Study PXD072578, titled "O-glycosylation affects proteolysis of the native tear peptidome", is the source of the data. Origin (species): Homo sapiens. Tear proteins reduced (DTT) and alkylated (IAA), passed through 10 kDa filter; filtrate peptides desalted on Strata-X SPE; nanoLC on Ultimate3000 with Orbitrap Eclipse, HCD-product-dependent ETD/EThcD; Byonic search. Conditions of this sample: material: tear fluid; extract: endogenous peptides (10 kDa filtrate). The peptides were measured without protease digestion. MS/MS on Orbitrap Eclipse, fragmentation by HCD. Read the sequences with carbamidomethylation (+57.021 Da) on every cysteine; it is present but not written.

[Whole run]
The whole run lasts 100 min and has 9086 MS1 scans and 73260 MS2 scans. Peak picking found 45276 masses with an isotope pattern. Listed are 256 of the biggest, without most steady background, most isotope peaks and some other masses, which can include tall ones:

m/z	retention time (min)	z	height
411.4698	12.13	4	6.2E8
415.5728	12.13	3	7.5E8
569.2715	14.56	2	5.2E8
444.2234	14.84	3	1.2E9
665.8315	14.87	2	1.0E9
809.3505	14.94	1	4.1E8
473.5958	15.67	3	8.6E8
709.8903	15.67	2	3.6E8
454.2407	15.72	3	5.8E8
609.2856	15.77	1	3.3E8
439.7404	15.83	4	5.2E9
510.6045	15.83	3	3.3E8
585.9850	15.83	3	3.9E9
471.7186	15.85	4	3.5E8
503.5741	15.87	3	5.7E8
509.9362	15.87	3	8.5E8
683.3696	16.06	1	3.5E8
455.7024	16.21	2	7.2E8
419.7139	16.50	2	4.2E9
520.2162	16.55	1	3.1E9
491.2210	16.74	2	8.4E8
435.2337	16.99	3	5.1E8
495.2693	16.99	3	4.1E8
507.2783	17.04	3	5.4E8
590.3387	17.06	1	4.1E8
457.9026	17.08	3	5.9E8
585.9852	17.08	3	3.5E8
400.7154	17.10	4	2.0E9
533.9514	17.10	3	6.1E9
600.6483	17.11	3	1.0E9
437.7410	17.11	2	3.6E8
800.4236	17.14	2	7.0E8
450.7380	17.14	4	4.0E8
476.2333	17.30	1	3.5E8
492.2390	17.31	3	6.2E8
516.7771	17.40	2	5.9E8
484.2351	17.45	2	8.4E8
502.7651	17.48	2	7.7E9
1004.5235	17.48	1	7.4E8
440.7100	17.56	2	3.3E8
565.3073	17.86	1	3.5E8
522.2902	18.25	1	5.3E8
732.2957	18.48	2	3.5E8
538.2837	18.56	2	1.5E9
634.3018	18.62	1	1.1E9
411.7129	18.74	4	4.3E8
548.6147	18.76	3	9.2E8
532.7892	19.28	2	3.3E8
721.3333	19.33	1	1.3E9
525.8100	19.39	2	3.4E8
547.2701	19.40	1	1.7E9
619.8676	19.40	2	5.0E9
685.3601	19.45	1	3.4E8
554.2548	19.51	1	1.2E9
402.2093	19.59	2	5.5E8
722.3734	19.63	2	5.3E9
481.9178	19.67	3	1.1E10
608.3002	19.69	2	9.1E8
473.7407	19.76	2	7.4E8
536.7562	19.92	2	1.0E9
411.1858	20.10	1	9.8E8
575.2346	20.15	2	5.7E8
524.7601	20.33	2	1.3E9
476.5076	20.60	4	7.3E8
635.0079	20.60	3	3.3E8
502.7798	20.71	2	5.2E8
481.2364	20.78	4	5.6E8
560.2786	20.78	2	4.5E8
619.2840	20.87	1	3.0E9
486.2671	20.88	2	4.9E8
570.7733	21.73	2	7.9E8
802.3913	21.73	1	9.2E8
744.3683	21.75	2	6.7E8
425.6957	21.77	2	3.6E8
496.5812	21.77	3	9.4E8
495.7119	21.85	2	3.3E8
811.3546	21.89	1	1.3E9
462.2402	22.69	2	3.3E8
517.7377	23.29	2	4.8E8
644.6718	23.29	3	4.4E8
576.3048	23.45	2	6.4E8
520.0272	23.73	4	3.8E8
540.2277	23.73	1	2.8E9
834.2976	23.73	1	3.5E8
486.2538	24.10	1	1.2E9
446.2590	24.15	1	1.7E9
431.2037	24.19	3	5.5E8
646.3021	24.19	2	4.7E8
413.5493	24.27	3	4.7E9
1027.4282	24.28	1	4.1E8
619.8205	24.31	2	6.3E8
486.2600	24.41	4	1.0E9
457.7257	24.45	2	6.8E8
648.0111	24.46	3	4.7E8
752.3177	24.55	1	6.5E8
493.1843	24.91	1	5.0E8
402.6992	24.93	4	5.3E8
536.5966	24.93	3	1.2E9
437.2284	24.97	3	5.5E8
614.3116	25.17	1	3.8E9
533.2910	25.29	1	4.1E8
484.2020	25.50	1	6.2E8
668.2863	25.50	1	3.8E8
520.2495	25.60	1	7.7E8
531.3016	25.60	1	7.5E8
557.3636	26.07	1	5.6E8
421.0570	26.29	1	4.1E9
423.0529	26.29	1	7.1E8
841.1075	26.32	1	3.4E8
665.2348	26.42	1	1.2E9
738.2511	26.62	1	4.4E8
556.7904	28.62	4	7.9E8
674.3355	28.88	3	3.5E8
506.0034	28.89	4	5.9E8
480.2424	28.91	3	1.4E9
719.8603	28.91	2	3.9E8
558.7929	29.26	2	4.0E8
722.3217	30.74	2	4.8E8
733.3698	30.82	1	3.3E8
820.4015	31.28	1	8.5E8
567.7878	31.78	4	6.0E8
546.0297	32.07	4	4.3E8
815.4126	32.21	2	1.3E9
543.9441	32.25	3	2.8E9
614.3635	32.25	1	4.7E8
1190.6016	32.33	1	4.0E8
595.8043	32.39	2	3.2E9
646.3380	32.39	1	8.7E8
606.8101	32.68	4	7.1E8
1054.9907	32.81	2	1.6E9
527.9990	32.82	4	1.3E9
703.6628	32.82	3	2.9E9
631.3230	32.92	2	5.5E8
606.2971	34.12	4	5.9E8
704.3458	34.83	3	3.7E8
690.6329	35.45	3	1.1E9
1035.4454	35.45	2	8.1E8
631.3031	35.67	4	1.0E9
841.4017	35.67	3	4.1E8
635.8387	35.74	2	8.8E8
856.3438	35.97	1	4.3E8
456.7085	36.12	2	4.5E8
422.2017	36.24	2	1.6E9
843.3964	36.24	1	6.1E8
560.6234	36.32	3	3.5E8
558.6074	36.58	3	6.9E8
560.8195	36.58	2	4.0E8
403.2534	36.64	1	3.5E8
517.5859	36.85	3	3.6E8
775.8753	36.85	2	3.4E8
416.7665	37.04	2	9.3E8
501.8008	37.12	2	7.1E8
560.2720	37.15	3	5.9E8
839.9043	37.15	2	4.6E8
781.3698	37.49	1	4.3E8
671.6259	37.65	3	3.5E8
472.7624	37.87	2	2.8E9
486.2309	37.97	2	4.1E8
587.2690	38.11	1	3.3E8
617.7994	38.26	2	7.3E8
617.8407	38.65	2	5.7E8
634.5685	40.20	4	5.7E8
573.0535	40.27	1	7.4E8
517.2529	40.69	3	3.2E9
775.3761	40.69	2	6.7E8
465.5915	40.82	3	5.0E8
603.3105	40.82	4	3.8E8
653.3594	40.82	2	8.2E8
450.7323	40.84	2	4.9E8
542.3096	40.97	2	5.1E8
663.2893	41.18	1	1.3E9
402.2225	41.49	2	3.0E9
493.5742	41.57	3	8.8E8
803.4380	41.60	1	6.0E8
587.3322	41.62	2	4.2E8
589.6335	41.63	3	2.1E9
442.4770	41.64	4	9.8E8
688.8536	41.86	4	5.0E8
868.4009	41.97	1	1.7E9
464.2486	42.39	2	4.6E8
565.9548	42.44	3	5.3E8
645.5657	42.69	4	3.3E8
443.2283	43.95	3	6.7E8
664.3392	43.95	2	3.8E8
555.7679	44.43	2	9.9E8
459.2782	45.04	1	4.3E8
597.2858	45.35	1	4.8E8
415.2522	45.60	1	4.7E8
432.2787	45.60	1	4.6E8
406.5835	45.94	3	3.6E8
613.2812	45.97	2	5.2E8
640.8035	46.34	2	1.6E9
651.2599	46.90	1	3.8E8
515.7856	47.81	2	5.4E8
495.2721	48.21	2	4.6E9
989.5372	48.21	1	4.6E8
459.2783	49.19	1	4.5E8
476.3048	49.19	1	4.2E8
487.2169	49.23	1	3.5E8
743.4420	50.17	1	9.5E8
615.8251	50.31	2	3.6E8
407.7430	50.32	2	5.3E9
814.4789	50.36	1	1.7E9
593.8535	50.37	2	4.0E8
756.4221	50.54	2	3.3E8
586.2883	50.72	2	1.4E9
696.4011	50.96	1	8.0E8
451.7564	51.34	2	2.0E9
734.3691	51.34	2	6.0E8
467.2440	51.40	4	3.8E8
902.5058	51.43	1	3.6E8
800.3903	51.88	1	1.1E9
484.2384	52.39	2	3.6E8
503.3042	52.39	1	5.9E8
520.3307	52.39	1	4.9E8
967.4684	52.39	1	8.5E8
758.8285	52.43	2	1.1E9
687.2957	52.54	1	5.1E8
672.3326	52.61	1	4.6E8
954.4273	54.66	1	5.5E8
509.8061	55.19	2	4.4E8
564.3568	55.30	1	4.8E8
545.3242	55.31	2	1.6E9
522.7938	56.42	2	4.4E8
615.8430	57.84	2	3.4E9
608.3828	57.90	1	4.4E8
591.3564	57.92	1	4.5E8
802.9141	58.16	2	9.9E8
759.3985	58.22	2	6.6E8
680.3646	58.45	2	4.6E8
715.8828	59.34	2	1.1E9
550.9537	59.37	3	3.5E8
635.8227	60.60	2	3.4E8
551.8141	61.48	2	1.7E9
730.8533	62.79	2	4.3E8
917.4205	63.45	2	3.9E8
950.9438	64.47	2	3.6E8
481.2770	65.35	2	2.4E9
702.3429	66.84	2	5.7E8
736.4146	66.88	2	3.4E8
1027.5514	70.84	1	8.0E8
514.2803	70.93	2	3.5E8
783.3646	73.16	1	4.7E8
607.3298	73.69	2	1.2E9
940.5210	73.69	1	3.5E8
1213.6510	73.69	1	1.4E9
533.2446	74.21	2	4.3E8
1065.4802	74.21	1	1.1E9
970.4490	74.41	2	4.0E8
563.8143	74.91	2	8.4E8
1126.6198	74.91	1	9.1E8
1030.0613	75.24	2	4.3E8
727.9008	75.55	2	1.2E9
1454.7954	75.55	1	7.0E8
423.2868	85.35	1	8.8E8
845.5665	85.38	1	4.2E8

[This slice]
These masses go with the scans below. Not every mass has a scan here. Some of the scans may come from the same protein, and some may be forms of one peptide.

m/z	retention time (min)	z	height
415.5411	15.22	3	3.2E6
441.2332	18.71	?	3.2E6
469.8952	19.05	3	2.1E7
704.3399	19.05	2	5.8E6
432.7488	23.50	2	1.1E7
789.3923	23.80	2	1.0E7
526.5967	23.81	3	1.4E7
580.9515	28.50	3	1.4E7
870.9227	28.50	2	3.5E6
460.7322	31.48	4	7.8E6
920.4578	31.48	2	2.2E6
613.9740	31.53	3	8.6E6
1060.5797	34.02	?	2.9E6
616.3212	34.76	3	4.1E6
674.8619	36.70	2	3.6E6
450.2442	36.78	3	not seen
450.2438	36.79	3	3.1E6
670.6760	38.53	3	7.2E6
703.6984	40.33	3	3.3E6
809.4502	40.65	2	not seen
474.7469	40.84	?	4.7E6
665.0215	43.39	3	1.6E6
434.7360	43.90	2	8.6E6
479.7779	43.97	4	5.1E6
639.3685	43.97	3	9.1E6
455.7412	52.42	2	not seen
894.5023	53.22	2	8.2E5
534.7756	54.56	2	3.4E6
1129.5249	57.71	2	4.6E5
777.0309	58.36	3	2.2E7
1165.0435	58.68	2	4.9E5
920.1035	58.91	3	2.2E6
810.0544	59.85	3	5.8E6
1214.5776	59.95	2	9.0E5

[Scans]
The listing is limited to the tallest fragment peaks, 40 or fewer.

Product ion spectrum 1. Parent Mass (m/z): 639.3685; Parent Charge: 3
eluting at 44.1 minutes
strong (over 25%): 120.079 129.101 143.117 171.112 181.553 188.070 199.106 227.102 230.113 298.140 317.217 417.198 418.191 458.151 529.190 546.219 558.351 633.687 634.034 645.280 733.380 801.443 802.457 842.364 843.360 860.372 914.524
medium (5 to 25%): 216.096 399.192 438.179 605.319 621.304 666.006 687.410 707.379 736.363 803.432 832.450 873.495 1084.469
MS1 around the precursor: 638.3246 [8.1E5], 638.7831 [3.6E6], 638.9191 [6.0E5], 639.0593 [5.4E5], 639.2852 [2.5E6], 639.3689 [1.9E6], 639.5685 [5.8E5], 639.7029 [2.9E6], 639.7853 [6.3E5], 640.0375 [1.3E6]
Peptide matches: {"AVVKKGGSFQLNELQGLK": "fairly confident"}
Source protein: Lactotransferrin (LTF, P02788)
Peak assignments:
imm. F	120.079
y1-H2O	129.101
a2	143.117
b2	171.112
y3	317.217
prec-NH3³⁺	633.687
y7	801.443
y16²⁺	873.495
y8	914.524

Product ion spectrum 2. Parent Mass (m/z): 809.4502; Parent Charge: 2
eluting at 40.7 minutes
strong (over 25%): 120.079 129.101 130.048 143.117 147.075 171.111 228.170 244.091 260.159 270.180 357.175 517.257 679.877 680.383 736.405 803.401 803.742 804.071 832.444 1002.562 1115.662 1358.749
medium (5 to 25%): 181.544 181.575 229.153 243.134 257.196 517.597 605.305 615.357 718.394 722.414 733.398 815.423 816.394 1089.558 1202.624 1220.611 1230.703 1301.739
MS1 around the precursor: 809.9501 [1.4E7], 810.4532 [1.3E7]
Peptide matches: {"AVVKKGGSFQLNELQ": "confident"}
Source protein: Lactotransferrin (LTF, P02788)
Peak assignments:
imm. F	120.079
y1-NH3	130.048
a2	143.117
y1	147.075
b2	171.111
internal VK	228.170
y2-NH3	243.134
internal NE	244.091
internal KK	257.196
y2	260.159
b3	270.180
internal LNE	357.175
b12²⁺	615.357
b13²⁺	679.877
b13²⁺ iso1	680.383
b14²⁺	736.405
b10	1002.562
b11	1115.662
y11-H2O	1202.624
y11	1220.611
b13	1358.749

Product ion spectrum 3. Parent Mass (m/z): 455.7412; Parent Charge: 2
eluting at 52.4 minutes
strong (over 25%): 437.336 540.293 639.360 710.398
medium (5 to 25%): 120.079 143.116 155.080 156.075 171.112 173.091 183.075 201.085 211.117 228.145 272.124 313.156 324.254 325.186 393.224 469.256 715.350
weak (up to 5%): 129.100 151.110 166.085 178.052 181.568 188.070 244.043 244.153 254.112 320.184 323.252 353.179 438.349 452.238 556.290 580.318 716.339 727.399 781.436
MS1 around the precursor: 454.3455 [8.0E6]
Peptide matches: {"EAAVARFF": "confident"}
Source protein: Lactotransferrin (LTF, P02788)
Peak assignments:
imm. F	120.079
internal AV-CO	143.116
y1	166.085
internal AV	171.112
a2	173.091
b2-H2O	183.075
b2	201.085
internal AR	228.145
b3-H2O	254.112
b3	272.124
y2	313.156
y5²⁺	320.184
b4-H2O	353.179
y3	469.256
y4	540.293
b6-H2O	580.318
y5	639.360
y6	710.398
y7	781.436

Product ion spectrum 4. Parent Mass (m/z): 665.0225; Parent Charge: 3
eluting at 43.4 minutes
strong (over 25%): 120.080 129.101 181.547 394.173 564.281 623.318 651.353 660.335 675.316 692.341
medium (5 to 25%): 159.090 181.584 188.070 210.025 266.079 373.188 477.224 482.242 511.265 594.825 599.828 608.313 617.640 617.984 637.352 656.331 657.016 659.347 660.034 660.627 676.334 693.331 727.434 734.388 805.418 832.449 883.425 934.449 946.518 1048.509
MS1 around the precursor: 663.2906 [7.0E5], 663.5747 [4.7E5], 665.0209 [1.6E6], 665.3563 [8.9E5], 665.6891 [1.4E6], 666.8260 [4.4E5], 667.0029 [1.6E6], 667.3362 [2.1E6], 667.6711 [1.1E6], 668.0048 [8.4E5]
Peptide matches: {"VKKGGSFQLNELQGLKSC": "fairly confident"}
Source protein: Lactotransferrin (LTF, P02788)
Peak assignments:
imm. F	120.080
y2	266.079
y3	394.173
y5	564.281
b11²⁺	594.825
b12²⁺	651.353
prec-NH3³⁺	659.347
y6-NH3	675.316
y6	692.341
y7	805.418
b8	832.449
y8	934.449
y9	1048.509

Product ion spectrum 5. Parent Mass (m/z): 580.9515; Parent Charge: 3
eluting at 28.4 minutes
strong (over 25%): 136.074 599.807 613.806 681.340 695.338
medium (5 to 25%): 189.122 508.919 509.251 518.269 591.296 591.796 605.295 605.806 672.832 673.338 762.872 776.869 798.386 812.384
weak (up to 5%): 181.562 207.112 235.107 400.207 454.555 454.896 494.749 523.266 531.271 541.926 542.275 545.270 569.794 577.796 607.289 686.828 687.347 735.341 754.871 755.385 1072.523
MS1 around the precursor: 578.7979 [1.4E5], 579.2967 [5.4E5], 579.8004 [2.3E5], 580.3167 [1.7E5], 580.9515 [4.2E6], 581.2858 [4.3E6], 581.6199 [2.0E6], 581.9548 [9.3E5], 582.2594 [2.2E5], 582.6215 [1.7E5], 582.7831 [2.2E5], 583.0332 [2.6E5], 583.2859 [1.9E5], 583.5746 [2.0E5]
Peptide matches: {"YGTERQPRTHYYAV": "confident"}
Source protein: Lactotransferrin (LTF, P02788)
Peak assignments:
imm. Y	136.074
y2	189.122
internal YA-CO	207.112
internal YA	235.107
b8²⁺	494.749
b9²⁺	545.270
b10-NH3²⁺	605.295
b5	607.289
b10²⁺	613.806
b11-NH3²⁺	686.828
b11²⁺	695.338
b6	735.341
b12²⁺	776.869
b13²⁺	812.384
b9-NH3	1072.523

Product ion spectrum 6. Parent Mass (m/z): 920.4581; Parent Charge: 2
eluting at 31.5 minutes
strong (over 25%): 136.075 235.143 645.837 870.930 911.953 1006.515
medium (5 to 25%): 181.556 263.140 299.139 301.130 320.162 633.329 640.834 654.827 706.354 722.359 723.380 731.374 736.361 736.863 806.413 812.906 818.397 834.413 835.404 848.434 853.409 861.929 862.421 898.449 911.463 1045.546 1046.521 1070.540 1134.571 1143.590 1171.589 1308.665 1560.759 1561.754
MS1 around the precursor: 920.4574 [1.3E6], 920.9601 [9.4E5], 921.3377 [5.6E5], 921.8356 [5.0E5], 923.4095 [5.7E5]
Relative to scan 5, the neutral mass is about 99.07 Da heavier. Moved by the same mass, divided by the ion's charge: that scan's b5 to 706.354 (b6 here), b6 to 834.413 (b7 here), b13²⁺ to 861.929 (b14²⁺ here).
Peptide matches: {"VYGTERQPRTHYYAV": "confident"}
Source protein: Lactotransferrin (LTF, P02788)
Peak assignments:
imm. Y	136.075
a2	235.143
b2	263.140
internal HY	301.130
b3	320.162
y10²⁺	645.837
b11-NH3²⁺	654.827
b6	706.354
b12-NH3²⁺	736.361
b12-NH3²⁺ iso1	736.863
a7	806.413
internal PRTHYY	818.397
b7	834.413
b14-NH3²⁺	853.409
b14²⁺	861.929
y14-NH3²⁺	862.421
y14²⁺	870.930
prec-H2O²⁺	911.463
prec-NH3²⁺	911.953
y8	1006.515
b9-NH3	1070.540
y9	1134.571
b10-NH3	1171.589
y13-NH3	1560.759
y13-NH3 iso1	1561.754

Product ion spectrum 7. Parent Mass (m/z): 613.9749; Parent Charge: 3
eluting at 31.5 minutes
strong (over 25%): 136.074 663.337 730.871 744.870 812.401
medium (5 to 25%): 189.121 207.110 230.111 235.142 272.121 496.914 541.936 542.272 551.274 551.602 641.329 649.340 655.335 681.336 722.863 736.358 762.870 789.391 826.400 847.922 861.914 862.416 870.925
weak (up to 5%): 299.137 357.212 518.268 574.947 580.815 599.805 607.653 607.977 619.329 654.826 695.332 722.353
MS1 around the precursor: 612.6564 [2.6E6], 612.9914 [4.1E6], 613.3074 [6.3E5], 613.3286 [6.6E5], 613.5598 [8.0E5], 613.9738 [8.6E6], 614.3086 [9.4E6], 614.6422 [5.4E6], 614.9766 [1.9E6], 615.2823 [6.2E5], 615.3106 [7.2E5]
Relative to scan 5, the neutral mass is about 99.07 Da heavier. The peaks in common include scan 5's y2. Shifted by that mass, divided by the ion's charge: that scan's b10²⁺ to 663.337 (b11²⁺ here), b11²⁺ to 744.870 (b12²⁺ here), b12²⁺ to 826.400 (b13²⁺ here), b13²⁺ to 861.914 (b14²⁺ here).
Peptide matches: {"VYGTERQPRTHYYAV": "fairly confident"}
Source protein: Lactotransferrin (LTF, P02788)
Peak assignments:
imm. Y	136.074
y2	189.121
a2	235.142
prec-H2O³⁺	607.977
b11-NH3²⁺	654.826
b11²⁺	663.337
b12-NH3²⁺	736.358
b12²⁺	744.870
y13²⁺	789.391
b13²⁺	826.400
b14²⁺	861.914
y14-NH3²⁺	862.416
y14²⁺	870.925

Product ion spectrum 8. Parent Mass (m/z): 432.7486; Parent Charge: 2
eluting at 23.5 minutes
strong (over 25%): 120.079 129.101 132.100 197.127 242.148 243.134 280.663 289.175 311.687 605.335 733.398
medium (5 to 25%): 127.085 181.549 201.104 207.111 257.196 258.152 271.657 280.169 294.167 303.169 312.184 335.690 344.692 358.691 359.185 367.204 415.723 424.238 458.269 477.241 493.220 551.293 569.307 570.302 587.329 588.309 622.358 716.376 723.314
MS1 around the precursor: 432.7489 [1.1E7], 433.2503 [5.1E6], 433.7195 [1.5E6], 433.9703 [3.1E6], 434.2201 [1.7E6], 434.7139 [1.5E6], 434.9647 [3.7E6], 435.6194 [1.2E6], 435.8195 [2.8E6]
Peptide matches: {"KKGGSFQL": "confident"}
Source protein: Lactotransferrin (LTF, P02788)
Peak assignments:
imm. F	120.079
y1	132.100
y2-H2O	242.148
y2-NH3	243.134
b2	257.196
b6-H2O²⁺	294.167
b6²⁺	303.169
b7-NH3²⁺	358.691
b7²⁺	367.204
prec-NH3²⁺	424.238
b5	458.269
y4-NH3	477.241
y5	551.293
b6-H2O	587.329
b6-NH3	588.309
b6	605.335
b7-NH3	716.376
b7	733.398

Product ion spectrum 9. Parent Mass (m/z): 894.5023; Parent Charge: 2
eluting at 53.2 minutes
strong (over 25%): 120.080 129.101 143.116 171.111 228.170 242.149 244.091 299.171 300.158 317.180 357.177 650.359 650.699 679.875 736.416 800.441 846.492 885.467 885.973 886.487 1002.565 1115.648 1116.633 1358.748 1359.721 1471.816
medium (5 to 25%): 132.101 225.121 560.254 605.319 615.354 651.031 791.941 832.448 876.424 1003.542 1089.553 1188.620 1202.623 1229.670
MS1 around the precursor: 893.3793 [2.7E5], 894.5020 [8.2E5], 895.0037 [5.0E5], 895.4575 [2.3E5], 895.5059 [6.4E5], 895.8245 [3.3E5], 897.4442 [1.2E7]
Relative to scan 2, the neutral mass is about 170.10 Da heavier. Recurring here: scan 2's b2, b10, b11, b12²⁺, b13, b13²⁺ and b14²⁺. Moved by the same mass: scan 2's y1 to 317.180 (y3 here).
Peptide matches: {"AVVKKGGSFQLNELQGL": "confident"}
Source protein: Lactotransferrin (LTF, P02788)
Peak assignments:
imm. F	120.080
y1	132.101
a2	143.116
b2	171.111
internal VK	228.170
internal QL	242.149
internal NE	244.091
y3-H2O	299.171
y3-NH3	300.158
y3	317.180
internal LNE	357.177
b12²⁺	615.354
b13²⁺	679.875
b14²⁺	736.416
b15²⁺	800.441
b10	1002.565
b11	1115.648
b13	1358.748
b14	1471.816

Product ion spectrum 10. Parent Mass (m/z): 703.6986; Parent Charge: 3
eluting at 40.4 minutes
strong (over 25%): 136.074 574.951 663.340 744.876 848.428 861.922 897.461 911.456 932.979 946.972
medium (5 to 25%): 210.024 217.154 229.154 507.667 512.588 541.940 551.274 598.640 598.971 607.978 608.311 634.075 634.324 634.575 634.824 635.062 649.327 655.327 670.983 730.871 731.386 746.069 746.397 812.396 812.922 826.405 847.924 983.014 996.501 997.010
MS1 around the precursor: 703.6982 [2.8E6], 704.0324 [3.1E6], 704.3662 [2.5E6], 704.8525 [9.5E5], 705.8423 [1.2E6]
Against scan 7, this peptide measures about 269.17 Da heavier. The peaks in common include that scan's b11²⁺, b12²⁺, b13²⁺ and b14²⁺.
Peptide matches: {"VYGTERQPRTHYYAVAVV": "fairly confident"}
Source protein: Lactotransferrin (LTF, P02788)
Peak assignments:
imm. Y	136.074
y2	217.154
internal PRTHY	655.327
b11²⁺	663.340
b12²⁺	744.876
b13²⁺	826.405
b14²⁺	861.922
b15²⁺	911.456
b16²⁺	946.972
b17²⁺	996.501
y17-NH3²⁺	997.010

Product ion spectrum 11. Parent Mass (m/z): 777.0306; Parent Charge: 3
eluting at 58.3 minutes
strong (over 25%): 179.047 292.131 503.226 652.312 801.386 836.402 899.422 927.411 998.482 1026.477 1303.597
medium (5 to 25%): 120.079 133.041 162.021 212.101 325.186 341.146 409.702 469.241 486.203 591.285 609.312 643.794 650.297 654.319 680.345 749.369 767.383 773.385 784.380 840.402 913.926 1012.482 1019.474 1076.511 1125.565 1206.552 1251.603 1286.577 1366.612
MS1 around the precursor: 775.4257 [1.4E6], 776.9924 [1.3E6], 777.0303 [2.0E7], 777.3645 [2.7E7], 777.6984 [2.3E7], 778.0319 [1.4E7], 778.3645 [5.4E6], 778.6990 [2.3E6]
Peptide matches: {"ARFFSASCVPGADKGQFPNLC": "confident"}
Source protein: Lactotransferrin (LTF, P02788)
Peak assignments:
imm. F	120.079
imm. C(cam)	133.041
y1	179.047
internal PN	212.101
y2	292.131
internal PNL	325.186
internal PGAD	341.146
internal PGADK	469.241
y4-NH3	486.203
y4	503.226
b5	609.312
y12-NH3²⁺	643.794
y5	650.297
y12²⁺	652.312
b6	680.345
b7-H2O	749.369
b7	767.383
b16²⁺	840.402
a8	899.422
b17²⁺	913.926
b8	927.411
a9	998.482
b19²⁺	1019.474
b9	1026.477
y11	1206.552
b12	1251.603
y12-NH3	1286.577
y12	1303.597
b13	1366.612

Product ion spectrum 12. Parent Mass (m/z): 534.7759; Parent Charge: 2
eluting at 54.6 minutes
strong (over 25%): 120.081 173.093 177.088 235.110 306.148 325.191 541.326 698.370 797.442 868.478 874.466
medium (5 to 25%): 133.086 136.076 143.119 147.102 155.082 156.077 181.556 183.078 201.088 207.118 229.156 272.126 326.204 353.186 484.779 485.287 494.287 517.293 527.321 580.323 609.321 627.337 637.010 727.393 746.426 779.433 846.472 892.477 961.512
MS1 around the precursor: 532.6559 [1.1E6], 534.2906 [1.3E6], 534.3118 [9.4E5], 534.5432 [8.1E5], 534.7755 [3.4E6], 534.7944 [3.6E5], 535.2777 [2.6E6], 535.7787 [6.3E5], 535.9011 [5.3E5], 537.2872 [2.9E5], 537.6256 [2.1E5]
Against scan 3, the neutral mass is about 158.07 Da heavier. Recurring here: scan 3's b2 and b3. Shifted by that mass: scan 3's y3 to 627.337 (y5 here), y4 to 698.370 (y6 here), y5 to 797.442 (y7 here), y6 to 868.478 (y8 here).
Peptide matches: {"EAAVARFFSA": "confident"}
Source protein: Lactotransferrin (LTF, P02788)
Peak assignments:
imm. F	120.081
a2	173.093
y2	177.088
b2-H2O	183.078
b2	201.088
internal FS	235.110
b3	272.126
y3-H2O	306.148
b4-H2O	353.186
b6-H2O	580.323
y5-H2O	609.321
y5	627.337
y6	698.370
b7-H2O	727.393
y7-H2O	779.433
y7	797.442
y8	868.478
b8-H2O	874.466
b8	892.477
b9-H2O	961.512

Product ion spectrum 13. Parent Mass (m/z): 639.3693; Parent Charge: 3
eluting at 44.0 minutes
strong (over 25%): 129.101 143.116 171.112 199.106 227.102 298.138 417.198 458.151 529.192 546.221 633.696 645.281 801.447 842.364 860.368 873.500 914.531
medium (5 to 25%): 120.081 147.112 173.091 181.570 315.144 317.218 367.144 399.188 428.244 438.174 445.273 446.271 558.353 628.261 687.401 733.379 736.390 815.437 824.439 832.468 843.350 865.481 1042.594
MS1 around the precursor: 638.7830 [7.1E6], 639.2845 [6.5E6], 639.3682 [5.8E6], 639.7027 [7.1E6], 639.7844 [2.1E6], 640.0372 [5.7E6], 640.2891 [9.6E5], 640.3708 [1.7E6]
The same precursor as scan 1 and at about the same time. The peaks in common include scan 1's b2, y3, y7, y8 and y16²⁺.
Peptide matches: {"AVVKKGGSFQLNELQGLK": "confident"}
Source protein: Lactotransferrin (LTF, P02788)
Peak assignments:
imm. F	120.081
y1-H2O	129.101
a2	143.116
y1	147.112
b2	171.112
y3	317.218
y4-NH3	428.244
y4	445.273
y5	558.353
prec-NH3³⁺	633.696
y6	687.401
y7	801.447
y15-NH3²⁺	815.437
y16²⁺	873.500
y8	914.531
y9	1042.594

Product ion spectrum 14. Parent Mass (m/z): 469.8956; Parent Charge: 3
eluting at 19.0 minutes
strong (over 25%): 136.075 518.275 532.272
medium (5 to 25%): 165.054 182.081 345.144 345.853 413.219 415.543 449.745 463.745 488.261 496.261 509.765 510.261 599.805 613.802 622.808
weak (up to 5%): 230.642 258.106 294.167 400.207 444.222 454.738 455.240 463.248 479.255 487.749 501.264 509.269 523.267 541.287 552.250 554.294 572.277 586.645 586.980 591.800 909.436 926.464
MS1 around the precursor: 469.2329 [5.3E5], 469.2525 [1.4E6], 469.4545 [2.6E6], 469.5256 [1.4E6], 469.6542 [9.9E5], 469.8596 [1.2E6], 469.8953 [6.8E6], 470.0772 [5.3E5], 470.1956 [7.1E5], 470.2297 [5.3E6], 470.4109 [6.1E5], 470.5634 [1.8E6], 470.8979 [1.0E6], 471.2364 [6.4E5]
Peptide matches: {"GTERQPRTHYY": "confident"}
Source protein: Lactotransferrin (LTF, P02788)
Peak assignments:
imm. Y	136.075
y1	182.081
y2	345.144
b7²⁺	413.219
b4	444.222
b8-H2O²⁺	454.738
b8-H2O²⁺ iso1	455.240
b8²⁺	463.745
b9-H2O²⁺	523.267
b9²⁺	532.272
b5	572.277
b10²⁺	613.802

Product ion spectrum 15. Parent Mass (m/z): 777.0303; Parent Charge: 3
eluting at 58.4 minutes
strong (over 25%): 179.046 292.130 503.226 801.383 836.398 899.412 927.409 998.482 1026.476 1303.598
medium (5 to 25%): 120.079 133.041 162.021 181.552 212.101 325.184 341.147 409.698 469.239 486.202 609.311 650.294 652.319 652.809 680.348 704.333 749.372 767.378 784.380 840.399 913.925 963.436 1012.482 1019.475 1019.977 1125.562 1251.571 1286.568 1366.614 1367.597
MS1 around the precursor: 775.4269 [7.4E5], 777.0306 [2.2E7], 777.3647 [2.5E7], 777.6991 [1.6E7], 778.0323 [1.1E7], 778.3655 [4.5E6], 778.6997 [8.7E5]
The same precursor as scan 11 and at about the same time. Recurring here: that scan's b16²⁺, b17²⁺, b19²⁺, y1, y2, y4, y5 and y12.
Peptide matches: {"ARFFSASCVPGADKGQFPNLC": "confident"}
Source protein: Lactotransferrin (LTF, P02788)
Peak assignments:
imm. F	120.079
imm. C(cam)	133.041
y1	179.046
internal PN	212.101
y2	292.130
internal PNL	325.184
internal PGADK	469.239
y4-NH3	486.202
y4	503.226
b5	609.311
y5	650.294
b6	680.348
b7-H2O	749.372
b7	767.378
b16²⁺	840.399
a8	899.412
b17²⁺	913.925
b8	927.409
a9	998.482
b19²⁺	1019.475
b19²⁺ iso1	1019.977
b9	1026.476
b12	1251.571
y12-NH3	1286.568
y12	1303.598
b13	1366.614

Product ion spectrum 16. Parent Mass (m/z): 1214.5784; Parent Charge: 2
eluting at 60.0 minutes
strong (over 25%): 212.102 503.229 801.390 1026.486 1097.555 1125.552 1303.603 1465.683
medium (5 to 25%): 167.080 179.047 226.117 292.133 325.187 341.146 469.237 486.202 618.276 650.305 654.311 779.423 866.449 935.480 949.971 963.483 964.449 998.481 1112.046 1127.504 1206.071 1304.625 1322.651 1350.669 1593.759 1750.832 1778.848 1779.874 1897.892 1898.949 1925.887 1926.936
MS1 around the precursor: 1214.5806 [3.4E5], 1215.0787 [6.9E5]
Against scan 11, this peptide measures about 99.07 Da heavier. Shared peaks include scan 11's y1, y2, y4, y5 and y12. Moved by the same mass: scan 11's b6 to 779.423 (b7 here), b7 to 866.449 (b8 here), b8 to 1026.486 (b9 here), b9 to 1125.552 (b10 here), b12 to 1350.669 (b13 here).
Peptide matches: {"VARFFSASCVPGADKGQFPNLC": "confident"}
Source protein: Lactotransferrin (LTF, P02788)
Peak assignments:
y1	179.047
internal PN	212.102
internal PGA	226.117
y2	292.133
internal PNL	325.187
internal PGAD	341.146
internal PGADK	469.237
y4-NH3	486.202
y4	503.229
y5	650.305
b7	779.423
b8	866.449
y8	963.483
a9	998.481
b9	1026.486
a10	1097.555
b10	1125.552
prec-NH3²⁺	1206.071
y12	1303.603
b13	1350.669
b14	1465.683
b15	1593.759
b17	1778.848

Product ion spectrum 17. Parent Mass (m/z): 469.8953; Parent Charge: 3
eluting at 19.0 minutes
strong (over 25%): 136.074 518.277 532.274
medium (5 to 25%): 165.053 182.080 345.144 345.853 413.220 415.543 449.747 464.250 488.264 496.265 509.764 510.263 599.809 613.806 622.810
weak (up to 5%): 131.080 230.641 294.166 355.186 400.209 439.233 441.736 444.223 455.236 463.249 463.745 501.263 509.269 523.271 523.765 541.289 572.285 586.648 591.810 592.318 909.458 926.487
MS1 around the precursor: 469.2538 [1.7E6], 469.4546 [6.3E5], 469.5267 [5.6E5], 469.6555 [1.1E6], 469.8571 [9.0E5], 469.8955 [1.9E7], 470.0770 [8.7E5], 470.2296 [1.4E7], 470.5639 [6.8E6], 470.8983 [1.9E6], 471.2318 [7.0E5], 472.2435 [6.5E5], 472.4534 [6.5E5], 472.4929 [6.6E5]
Same precursor as scan 14 and at about the same time. The peaks in common include scan 14's b4, b5, b7²⁺, b8²⁺, b9²⁺, b10²⁺, y1 and y2.
Peptide matches: {"GTERQPRTHYY": "confident"}
Source protein: Lactotransferrin (LTF, P02788)
Peak assignments:
a2	131.080
imm. Y	136.074
y1	182.080
y2	345.144
b7²⁺	413.220
b4	444.223
b8-NH3²⁺	455.236
b8²⁺	463.745
b9-H2O²⁺	523.271
b9-NH3²⁺	523.765
b9²⁺	532.274
b5	572.285
b10²⁺	613.806
b8-NH3	909.458
b8	926.487

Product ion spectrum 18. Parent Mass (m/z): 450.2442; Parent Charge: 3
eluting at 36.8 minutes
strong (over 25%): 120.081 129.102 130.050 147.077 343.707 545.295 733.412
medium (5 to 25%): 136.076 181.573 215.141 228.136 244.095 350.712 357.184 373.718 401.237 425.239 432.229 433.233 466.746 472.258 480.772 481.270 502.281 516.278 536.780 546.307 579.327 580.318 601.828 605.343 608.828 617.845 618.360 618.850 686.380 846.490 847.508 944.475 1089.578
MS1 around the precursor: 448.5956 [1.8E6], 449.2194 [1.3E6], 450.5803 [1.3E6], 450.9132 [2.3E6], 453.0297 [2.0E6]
Relative to scan 2, the neutral mass is about 269.18 Da lighter. Recurring here: scan 2's y1. Moved by the same mass, divided by the ion's charge: that scan's b11 to 846.490 (b8 here), b12²⁺ to 480.772 (b9²⁺ here), b13 to 1089.578 (b10 here), b13²⁺ to 545.295 (b10²⁺ here), b14²⁺ to 601.828 (b11²⁺ here).
Peptide matches: {"KKGGSFQLNELQ": "confident"}
Source protein: Lactotransferrin (LTF, P02788)
Peak assignments:
imm. F	120.081
b2²⁺	129.102
y1-NH3	130.050
y1	147.077
internal LN	228.136
internal NE	244.095
b9-NH3²⁺	472.258
b9²⁺	480.772
b10-NH3²⁺	536.780
b10²⁺	545.295
b11²⁺	601.828
b6	605.343
b7	733.412
b8	846.490
b10	1089.578

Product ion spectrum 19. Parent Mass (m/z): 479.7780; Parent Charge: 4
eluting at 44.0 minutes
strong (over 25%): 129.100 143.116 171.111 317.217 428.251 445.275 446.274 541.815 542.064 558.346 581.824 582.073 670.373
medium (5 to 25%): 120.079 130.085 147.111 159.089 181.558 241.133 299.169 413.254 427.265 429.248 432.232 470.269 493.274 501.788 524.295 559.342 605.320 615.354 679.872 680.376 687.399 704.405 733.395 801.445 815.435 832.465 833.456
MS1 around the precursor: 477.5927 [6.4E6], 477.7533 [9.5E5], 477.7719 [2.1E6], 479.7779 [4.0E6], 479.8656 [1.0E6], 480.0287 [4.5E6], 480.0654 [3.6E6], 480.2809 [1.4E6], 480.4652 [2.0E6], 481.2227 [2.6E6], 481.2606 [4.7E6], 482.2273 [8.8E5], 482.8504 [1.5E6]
The same neutral mass as scan 1, at another charge and at about the same time. The peaks in common include that scan's b2, y3 and y7.
Peptide matches: {"AVVKKGGSFQLNELQGLK": "fairly confident"}
Source protein: Lactotransferrin (LTF, P02788)
Peak assignments:
imm. F	120.079
y1-H2O	129.100
y1-NH3	130.085
a2	143.116
y1	147.111
b2	171.111
internal LQG	299.169
y3	317.217
y4-H2O	427.265
y4-NH3	428.251
b9-NH3²⁺	429.248
y4	445.275
b10-NH3²⁺	493.274
b10²⁺	501.788
b12²⁺	615.354
y6-NH3	670.373
b13²⁺	679.872
y6	687.399
y7	801.445

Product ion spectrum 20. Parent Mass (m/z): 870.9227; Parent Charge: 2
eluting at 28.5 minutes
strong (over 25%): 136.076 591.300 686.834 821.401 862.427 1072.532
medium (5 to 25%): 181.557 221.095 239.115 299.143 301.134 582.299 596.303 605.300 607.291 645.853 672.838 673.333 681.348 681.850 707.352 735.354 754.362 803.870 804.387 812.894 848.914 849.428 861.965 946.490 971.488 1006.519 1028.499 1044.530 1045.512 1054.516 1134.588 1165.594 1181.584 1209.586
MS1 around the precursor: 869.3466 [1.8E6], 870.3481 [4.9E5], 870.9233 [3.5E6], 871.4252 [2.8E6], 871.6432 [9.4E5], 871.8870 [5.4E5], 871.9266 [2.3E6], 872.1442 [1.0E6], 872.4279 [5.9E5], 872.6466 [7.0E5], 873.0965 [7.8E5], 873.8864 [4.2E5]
Relative to scan 6, the neutral mass is about 99.07 Da lighter. Shared peaks include scan 6's y8 and y9. Moved by the same mass: that scan's b3 to 221.095 (b2 here), b6 to 607.291 (b5 here), b7 to 735.354 (b6 here).
Peptide matches: {"YGTERQPRTHYYAV": "tentative"}
Source protein: Lactotransferrin (LTF, P02788), if the peptide is right
Peak assignments:
imm. Y	136.076
b2	221.095
internal TH	239.115
internal HY	301.134
b10-NH3²⁺	605.300
b5	607.291
y10²⁺	645.853
b11-NH3²⁺	686.834
a6	707.352
b6	735.354
b13-NH3²⁺	803.870
prec-NH3²⁺	862.427
b8-NH3	971.488
y8	1006.519
b9-NH3	1072.532
y9	1134.588
b10-NH3	1209.586

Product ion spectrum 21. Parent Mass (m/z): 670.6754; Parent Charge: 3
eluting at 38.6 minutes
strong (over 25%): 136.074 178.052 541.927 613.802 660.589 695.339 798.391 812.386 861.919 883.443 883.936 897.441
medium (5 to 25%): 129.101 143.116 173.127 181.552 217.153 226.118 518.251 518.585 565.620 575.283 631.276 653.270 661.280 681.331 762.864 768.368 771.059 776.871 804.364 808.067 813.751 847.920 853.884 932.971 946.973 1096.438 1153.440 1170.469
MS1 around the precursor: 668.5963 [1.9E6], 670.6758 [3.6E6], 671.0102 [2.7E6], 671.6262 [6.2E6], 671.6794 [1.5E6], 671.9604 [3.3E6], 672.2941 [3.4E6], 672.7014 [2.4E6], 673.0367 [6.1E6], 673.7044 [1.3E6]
Relative to scan 10, this peptide measures about 99.07 Da lighter. The peaks in common include that scan's y2. Moved by the same mass, divided by the ion's charge: that scan's b11²⁺ to 613.802 (b10²⁺ here), b12²⁺ to 695.339 (b11²⁺ here), b13²⁺ to 776.871 (b12²⁺ here), b14²⁺ to 812.386 (b13²⁺ here), b15²⁺ to 861.919 (b14²⁺ here).
Peptide matches: {"YGTERQPRTHYYAVAVV": "fairly confident"}
Source protein: Lactotransferrin (LTF, P02788)
Peak assignments:
imm. Y	136.074
y2	217.153
internal QP	226.118
b10²⁺	613.802
b11²⁺	695.339
b12-NH3²⁺	768.368
b12²⁺	776.871
b13²⁺	812.386
b14²⁺	861.919
b15²⁺	897.441
b16²⁺	946.973

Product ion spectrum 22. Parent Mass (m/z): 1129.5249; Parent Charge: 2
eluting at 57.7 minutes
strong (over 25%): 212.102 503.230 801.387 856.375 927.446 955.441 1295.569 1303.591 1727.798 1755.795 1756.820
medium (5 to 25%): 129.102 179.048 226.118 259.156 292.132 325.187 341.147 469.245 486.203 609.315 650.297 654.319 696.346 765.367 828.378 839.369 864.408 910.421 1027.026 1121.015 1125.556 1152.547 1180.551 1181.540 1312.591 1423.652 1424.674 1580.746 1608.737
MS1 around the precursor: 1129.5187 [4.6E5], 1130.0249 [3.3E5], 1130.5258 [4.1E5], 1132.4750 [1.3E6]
Compared with scan 15, this peptide measures about 71.03 Da lighter. Shared peaks include scan 15's y1, y2, y4, y5 and y12. Shifted by that mass: scan 15's b6 to 609.315 (b5 here), b7 to 696.346 (b6 here), b8 to 856.375 (b7 here), b9 to 955.441 (b8 here), b12 to 1180.551 (b11 here).
Peptide matches: {"RFFSASCVPGADKGQFPNLC": "confident"}
Source protein: Lactotransferrin (LTF, P02788)
Peak assignments:
y1	179.048
internal PN	212.102
internal PGA	226.118
y2	292.132
internal PNL	325.187
internal PGAD	341.147
y4-NH3	486.203
y4	503.230
b5	609.315
y5	650.297
b6	696.346
a7	828.378
b7	856.375
a8	927.446
b8	955.441
prec-NH3²⁺	1121.015
b11	1180.551
b12	1295.569
y12	1303.591
b13	1423.652
b15	1608.737
b16	1755.795

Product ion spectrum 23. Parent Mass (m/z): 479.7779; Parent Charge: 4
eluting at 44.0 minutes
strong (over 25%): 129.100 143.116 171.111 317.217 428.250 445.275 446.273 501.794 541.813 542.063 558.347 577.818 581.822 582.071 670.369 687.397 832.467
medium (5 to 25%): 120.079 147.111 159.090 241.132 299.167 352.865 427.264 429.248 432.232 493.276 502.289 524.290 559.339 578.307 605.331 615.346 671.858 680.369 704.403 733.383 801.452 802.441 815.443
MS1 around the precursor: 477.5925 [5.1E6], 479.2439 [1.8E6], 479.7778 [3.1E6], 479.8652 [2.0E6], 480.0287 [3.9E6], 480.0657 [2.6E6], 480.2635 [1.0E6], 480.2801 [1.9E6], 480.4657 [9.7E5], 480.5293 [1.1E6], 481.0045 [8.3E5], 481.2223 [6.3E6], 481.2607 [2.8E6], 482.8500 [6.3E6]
Same precursor as scan 19 and at about the same time. Recurring here: that scan's b2, b10²⁺, b12²⁺, y1, y3, y4, y6 and y7.
Peptide matches: {"AVVKKGGSFQLNELQGLK": "fairly confident"}
Source protein: Lactotransferrin (LTF, P02788)
Peak assignments:
imm. F	120.079
y1-H2O	129.100
a2	143.116
y1	147.111
b2	171.111
internal LQG	299.167
y3	317.217
y4-H2O	427.264
y4-NH3	428.250
b9-NH3²⁺	429.248
y4	445.275
b10-NH3²⁺	493.276
b10²⁺	501.794
y5	558.347
b12²⁺	615.346
y6-NH3	670.369
y6	687.397
y7	801.452
y15-NH3²⁺	815.443

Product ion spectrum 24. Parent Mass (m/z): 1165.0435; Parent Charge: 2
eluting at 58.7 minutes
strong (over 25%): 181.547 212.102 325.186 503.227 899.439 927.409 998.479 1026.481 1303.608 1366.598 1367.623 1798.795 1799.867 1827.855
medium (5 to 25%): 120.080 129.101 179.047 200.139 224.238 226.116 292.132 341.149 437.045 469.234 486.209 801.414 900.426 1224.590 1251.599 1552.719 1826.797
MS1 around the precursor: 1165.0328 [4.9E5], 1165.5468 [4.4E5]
Same neutral mass as scan 11, at another charge and at about the same time. The peaks in common include scan 11's b8, b9, b12, b13, y1, y2, y4 and y12.
Peptide matches: {"ARFFSASCVPGADKGQFPNLC": "fairly confident"}
Source protein: Lactotransferrin (LTF, P02788)
Peak assignments:
imm. F	120.080
y1	179.047
internal PGA	226.116
y2	292.132
internal PNL	325.186
y4	503.227
b8	927.409
a9	998.479
b9	1026.481
b12	1251.599
y12	1303.608
b13	1366.598

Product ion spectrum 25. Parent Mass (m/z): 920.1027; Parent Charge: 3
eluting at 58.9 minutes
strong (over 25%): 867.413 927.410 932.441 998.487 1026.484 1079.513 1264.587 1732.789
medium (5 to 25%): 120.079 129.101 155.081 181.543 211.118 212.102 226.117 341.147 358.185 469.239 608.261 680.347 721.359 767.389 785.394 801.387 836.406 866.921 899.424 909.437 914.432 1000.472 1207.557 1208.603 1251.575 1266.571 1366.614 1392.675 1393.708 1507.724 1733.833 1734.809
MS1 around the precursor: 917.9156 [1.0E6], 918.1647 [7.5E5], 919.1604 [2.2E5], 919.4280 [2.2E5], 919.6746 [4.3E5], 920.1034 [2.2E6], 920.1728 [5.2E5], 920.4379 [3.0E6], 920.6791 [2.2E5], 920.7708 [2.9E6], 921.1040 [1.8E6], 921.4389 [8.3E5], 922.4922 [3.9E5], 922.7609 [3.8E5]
Relative to scan 24, the neutral mass is about 429.21 Da heavier. Recurring here: that scan's b8, b9, b12 and b13. Moved by the same mass: scan 24's y1 to 608.261 (y4 here), y2 to 721.359 (y5 here), y4 to 932.441 (y7 here).
Peptide matches: {"ARFFSASCVPGADKGQFPNLCRLC": "confident"}
Source protein: Lactotransferrin (LTF, P02788)
Peak assignments:
imm. F	120.079
internal PG	155.081
b2-NH3	211.118
internal PN	212.102
internal PGA	226.117
b3-NH3	358.185
internal PGADK	469.239
y4	608.261
b6	680.347
y5	721.359
b7	767.389
y15²⁺	866.921
prec-NH3³⁺	914.432
b8	927.410
y7	932.441
a9	998.487
b9	1026.484
y8	1079.513
y9	1207.557
b12	1251.575
y10	1264.587
b13	1366.614
y11	1392.675
y12	1507.724

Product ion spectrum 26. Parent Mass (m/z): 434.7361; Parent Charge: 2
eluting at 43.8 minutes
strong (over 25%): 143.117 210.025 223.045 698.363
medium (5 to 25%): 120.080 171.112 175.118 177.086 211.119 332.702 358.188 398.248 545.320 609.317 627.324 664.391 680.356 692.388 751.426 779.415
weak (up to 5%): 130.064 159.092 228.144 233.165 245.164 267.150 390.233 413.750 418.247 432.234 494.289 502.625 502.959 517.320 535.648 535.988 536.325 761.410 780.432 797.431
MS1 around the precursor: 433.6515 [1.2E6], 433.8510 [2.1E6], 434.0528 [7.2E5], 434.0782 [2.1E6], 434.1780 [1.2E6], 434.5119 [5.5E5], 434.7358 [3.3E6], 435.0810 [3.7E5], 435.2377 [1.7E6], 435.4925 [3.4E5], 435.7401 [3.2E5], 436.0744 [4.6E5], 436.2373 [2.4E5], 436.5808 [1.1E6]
Relative to scan 12, this peptide measures about 200.08 Da lighter. The peaks in common include scan 12's y2, y5, y6 and y7. Moved by the same mass: that scan's b8 to 692.388 (b6 here).
Peptide matches: {"AVARFFSA": "confident"}
Source protein: Lactotransferrin (LTF, P02788)
Peak assignments:
imm. F	120.080
a2	143.117
b2	171.112
y2	177.086
internal AR	228.144
b4	398.248
b5	545.320
y5-H2O	609.317
y5	627.324
a6	664.391
y6-H2O	680.356
b6	692.388
y6	698.363
a7	751.426
b7-H2O	761.410
b7	779.415
y7	797.431

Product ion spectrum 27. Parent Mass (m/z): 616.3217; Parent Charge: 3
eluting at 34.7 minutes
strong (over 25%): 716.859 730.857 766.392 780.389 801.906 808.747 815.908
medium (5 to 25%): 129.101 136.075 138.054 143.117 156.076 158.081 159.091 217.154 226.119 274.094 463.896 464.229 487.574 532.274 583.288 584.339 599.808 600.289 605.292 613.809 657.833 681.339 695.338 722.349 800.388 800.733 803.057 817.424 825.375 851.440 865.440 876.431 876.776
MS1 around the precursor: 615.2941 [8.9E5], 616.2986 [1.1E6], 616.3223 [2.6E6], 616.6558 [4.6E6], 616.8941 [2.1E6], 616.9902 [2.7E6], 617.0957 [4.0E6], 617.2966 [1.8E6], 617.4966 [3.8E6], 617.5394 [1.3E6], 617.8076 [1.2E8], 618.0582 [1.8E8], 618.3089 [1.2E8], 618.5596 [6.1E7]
Relative to scan 21, the neutral mass is about 163.06 Da lighter. Shared peaks include that scan's y2. Moved by the same mass, divided by the ion's charge: that scan's b10²⁺ to 532.274 (b9²⁺ here), b11²⁺ to 613.809 (b10²⁺ here), b12²⁺ to 695.338 (b11²⁺ here), b13²⁺ to 730.857 (b12²⁺ here), b14²⁺ to 780.389 (b13²⁺ here).
Peptide matches: {"GTERQPRTHYYAVAVV": "fairly confident"}
Source protein: Lactotransferrin (LTF, P02788)
Peak assignments:
imm. Y	136.075
y2	217.154
internal QP	226.119
b9²⁺	532.274
b10-NH3²⁺	605.292
b10²⁺	613.809
b11²⁺	695.338
b12-NH3²⁺	722.349
b12²⁺	730.857
b13²⁺	780.389
b14²⁺	815.908
b15²⁺	865.440

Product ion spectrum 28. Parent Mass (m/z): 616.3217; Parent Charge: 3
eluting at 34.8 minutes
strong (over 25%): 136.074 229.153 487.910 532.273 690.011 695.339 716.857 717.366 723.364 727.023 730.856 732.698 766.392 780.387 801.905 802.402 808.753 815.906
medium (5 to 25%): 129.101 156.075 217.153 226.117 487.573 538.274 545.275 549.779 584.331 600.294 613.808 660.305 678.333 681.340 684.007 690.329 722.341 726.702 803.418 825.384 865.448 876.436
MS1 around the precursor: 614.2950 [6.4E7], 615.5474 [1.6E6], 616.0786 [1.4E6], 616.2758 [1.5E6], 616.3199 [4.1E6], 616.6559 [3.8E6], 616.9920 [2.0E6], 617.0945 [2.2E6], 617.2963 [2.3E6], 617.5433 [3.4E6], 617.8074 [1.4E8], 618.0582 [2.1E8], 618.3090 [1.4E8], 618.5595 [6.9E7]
Same precursor as scan 27 and at about the same time. Recurring here: scan 27's b9²⁺, b10²⁺, b11²⁺, b12²⁺, b13²⁺, b14²⁺, b15²⁺ and y2.
Peptide matches: {"GTERQPRTHYYAVAVV": "fairly confident"}
Source protein: Lactotransferrin (LTF, P02788)
Peak assignments:
imm. Y	136.074
y2	217.153
b9²⁺	532.273
b10²⁺	613.808
b11²⁺	695.339
b12-NH3²⁺	722.341
b12²⁺	730.856
b13²⁺	780.387
b14²⁺	815.906
b15²⁺	865.448

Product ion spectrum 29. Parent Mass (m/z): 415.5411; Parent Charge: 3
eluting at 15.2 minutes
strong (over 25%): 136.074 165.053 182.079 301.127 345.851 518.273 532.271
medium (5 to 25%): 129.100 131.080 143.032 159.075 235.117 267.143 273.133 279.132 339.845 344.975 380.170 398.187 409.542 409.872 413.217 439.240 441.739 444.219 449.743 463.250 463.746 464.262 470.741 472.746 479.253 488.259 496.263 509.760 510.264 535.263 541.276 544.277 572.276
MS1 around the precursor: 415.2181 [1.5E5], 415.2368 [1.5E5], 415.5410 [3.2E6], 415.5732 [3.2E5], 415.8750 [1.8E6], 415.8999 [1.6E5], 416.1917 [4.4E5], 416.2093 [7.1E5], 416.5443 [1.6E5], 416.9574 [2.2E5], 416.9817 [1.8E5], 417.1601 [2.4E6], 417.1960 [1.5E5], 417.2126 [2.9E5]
Compared with scan 17, the neutral mass is about 163.06 Da lighter. The peaks in common include scan 17's b4, b5, b7²⁺, b8²⁺, b9²⁺ and y1.
Peptide matches: {"GTERQPRTHY": "confident"}
Source protein: Lactotransferrin (LTF, P02788)
Peak assignments:
a2	131.080
imm. Y	136.074
b2	159.075
y1	182.079
y2-H2O	301.127
prec-H2O³⁺	409.542
prec-NH3³⁺	409.872
b7²⁺	413.217
b4	444.219
b8²⁺	463.746
y7-NH3²⁺	470.741
y7²⁺	479.253
b9²⁺	532.271
y8-NH3²⁺	535.263
b5	572.276

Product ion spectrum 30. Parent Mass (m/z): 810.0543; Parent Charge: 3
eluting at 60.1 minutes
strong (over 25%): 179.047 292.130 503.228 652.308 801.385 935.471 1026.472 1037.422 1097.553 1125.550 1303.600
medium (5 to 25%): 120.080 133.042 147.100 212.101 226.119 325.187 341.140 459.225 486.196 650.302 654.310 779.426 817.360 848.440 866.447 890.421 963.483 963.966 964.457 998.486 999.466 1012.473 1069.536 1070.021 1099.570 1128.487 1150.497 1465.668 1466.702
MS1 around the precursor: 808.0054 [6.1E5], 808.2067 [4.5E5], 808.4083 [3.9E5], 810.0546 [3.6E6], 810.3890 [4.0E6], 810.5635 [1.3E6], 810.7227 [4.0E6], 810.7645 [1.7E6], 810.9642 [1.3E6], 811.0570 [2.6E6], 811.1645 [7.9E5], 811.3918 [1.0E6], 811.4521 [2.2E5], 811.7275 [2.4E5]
The same neutral mass as scan 16, at another charge and at about the same time. The peaks in common include scan 16's b10, b14, y1, y2, y4, y5, y8 and y12.
Peptide matches: {"VARFFSASCVPGADKGQFPNLC": "fairly confident"}
Source protein: Lactotransferrin (LTF, P02788)
Peak assignments:
imm. F	120.080
imm. C(cam)	133.042
y1	179.047
internal PN	212.101
internal PGA	226.119
y2	292.130
internal PNL	325.187
y4-NH3	486.196
y4	503.228
y5	650.302
y12²⁺	652.308
b7	779.426
b8-H2O	848.440
b8	866.447
y8	963.483
a9	998.486
b9	1026.472
a10	1097.553
b10	1125.550
y12	1303.600
b14	1465.668

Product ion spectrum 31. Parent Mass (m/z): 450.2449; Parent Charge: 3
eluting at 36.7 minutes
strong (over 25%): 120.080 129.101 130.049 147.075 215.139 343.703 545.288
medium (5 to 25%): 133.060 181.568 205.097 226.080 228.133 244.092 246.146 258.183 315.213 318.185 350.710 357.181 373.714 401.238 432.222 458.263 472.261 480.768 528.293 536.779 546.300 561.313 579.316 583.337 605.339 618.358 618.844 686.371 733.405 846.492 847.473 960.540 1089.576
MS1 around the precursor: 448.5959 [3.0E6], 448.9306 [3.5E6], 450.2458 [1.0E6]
Same precursor as scan 18 and at about the same time. Recurring here: that scan's b2²⁺, b6, b7, b8, b9²⁺, b10, b10²⁺ and y1.
Peptide matches: {"KKGGSFQLNELQ": "confident"}
Source protein: Lactotransferrin (LTF, P02788)
Peak assignments:
imm. F	120.080
b2²⁺	129.101
y1-NH3	130.049
y1	147.075
internal NE-H2O	226.080
internal LN	228.133
internal NE	244.092
b5	458.263
b9-NH3²⁺	472.261
b9²⁺	480.768
b10-NH3²⁺	536.779
b10²⁺	545.288
b6	605.339
b7	733.405
b8	846.492
b9	960.540
b10	1089.576

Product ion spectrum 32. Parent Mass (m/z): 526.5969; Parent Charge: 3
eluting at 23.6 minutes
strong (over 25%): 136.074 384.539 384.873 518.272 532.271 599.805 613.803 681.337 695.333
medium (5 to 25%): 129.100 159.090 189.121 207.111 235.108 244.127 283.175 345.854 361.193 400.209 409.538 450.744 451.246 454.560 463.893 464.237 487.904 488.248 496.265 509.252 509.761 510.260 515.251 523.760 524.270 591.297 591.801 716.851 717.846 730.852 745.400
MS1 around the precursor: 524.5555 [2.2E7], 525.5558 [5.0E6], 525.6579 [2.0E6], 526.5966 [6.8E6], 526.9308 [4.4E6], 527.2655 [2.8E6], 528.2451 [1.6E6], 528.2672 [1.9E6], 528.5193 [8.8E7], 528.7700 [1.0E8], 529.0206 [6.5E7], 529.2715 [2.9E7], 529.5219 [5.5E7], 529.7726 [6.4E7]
Against scan 5, the neutral mass is about 163.06 Da lighter. Recurring here: that scan's y2. Moved by the same mass, divided by the ion's charge: that scan's b10²⁺ to 532.271 (b9²⁺ here), b11²⁺ to 613.803 (b10²⁺ here), b12²⁺ to 695.333 (b11²⁺ here), b13²⁺ to 730.852 (b12²⁺ here).
Peptide matches: {"GTERQPRTHYYAV": "fairly confident"}
Source protein: Lactotransferrin (LTF, P02788)
Peak assignments:
imm. Y	136.074
y2	189.121
internal YA-CO	207.111
internal YA	235.108
y4	515.251
b9-NH3²⁺	523.760
b9²⁺	532.271
b10²⁺	613.803
b11²⁺	695.333
b12²⁺	730.852

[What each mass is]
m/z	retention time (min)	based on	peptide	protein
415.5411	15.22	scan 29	GTERQPRTHY	LTF
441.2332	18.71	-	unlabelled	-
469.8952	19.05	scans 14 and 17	GTERQPRTHYY	LTF
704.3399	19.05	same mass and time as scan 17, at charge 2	GTERQPRTHYY	LTF
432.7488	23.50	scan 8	KKGGSFQL	LTF
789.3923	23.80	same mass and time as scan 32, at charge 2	GTERQPRTHYYAV	LTF
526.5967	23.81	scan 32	GTERQPRTHYYAV	LTF
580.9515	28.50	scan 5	YGTERQPRTHYYAV	LTF
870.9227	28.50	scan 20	YGTERQPRTHYYAV (uncertain)	LTF, if the peptide is right
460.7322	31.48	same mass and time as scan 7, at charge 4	VYGTERQPRTHYYAV	LTF
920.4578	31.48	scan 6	VYGTERQPRTHYYAV	LTF
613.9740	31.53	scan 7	VYGTERQPRTHYYAV	LTF
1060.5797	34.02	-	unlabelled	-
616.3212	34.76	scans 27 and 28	GTERQPRTHYYAVAVV	LTF
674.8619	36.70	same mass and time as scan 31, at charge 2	KKGGSFQLNELQ	LTF
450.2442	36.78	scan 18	KKGGSFQLNELQ	LTF
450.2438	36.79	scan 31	KKGGSFQLNELQ	LTF
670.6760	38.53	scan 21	YGTERQPRTHYYAVAVV	LTF
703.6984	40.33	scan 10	VYGTERQPRTHYYAVAVV	LTF
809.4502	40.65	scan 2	AVVKKGGSFQLNELQ	LTF
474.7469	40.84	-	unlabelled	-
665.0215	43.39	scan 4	VKKGGSFQLNELQGLKSC	LTF
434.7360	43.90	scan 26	AVARFFSA	LTF
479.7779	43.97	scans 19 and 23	AVVKKGGSFQLNELQGLK	LTF
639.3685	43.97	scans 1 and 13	AVVKKGGSFQLNELQGLK	LTF
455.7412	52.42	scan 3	EAAVARFF	LTF
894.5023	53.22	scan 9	AVVKKGGSFQLNELQGL	LTF
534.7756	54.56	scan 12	EAAVARFFSA	LTF
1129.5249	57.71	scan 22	RFFSASCVPGADKGQFPNLC	LTF
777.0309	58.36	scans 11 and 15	ARFFSASCVPGADKGQFPNLC	LTF
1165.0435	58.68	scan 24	ARFFSASCVPGADKGQFPNLC	LTF
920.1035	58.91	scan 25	ARFFSASCVPGADKGQFPNLCRLC	LTF
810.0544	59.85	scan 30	VARFFSASCVPGADKGQFPNLC	LTF
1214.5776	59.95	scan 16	VARFFSASCVPGADKGQFPNLC	LTF

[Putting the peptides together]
- Scans 1, 2, 3, 4, 5, 6, 7, 8, 9, 10, 11, 12, 13, 14, 15, 16, 17, 18, 19, 21, 22, 23, 24, 25, 26, 27, 28, 29, 30, 31 and 32: 21 peptides of Lactotransferrin (LTF, P02788). These scans cover residues 100-134 and 165-192 of its 710 residues. Scan 20 may belong here too.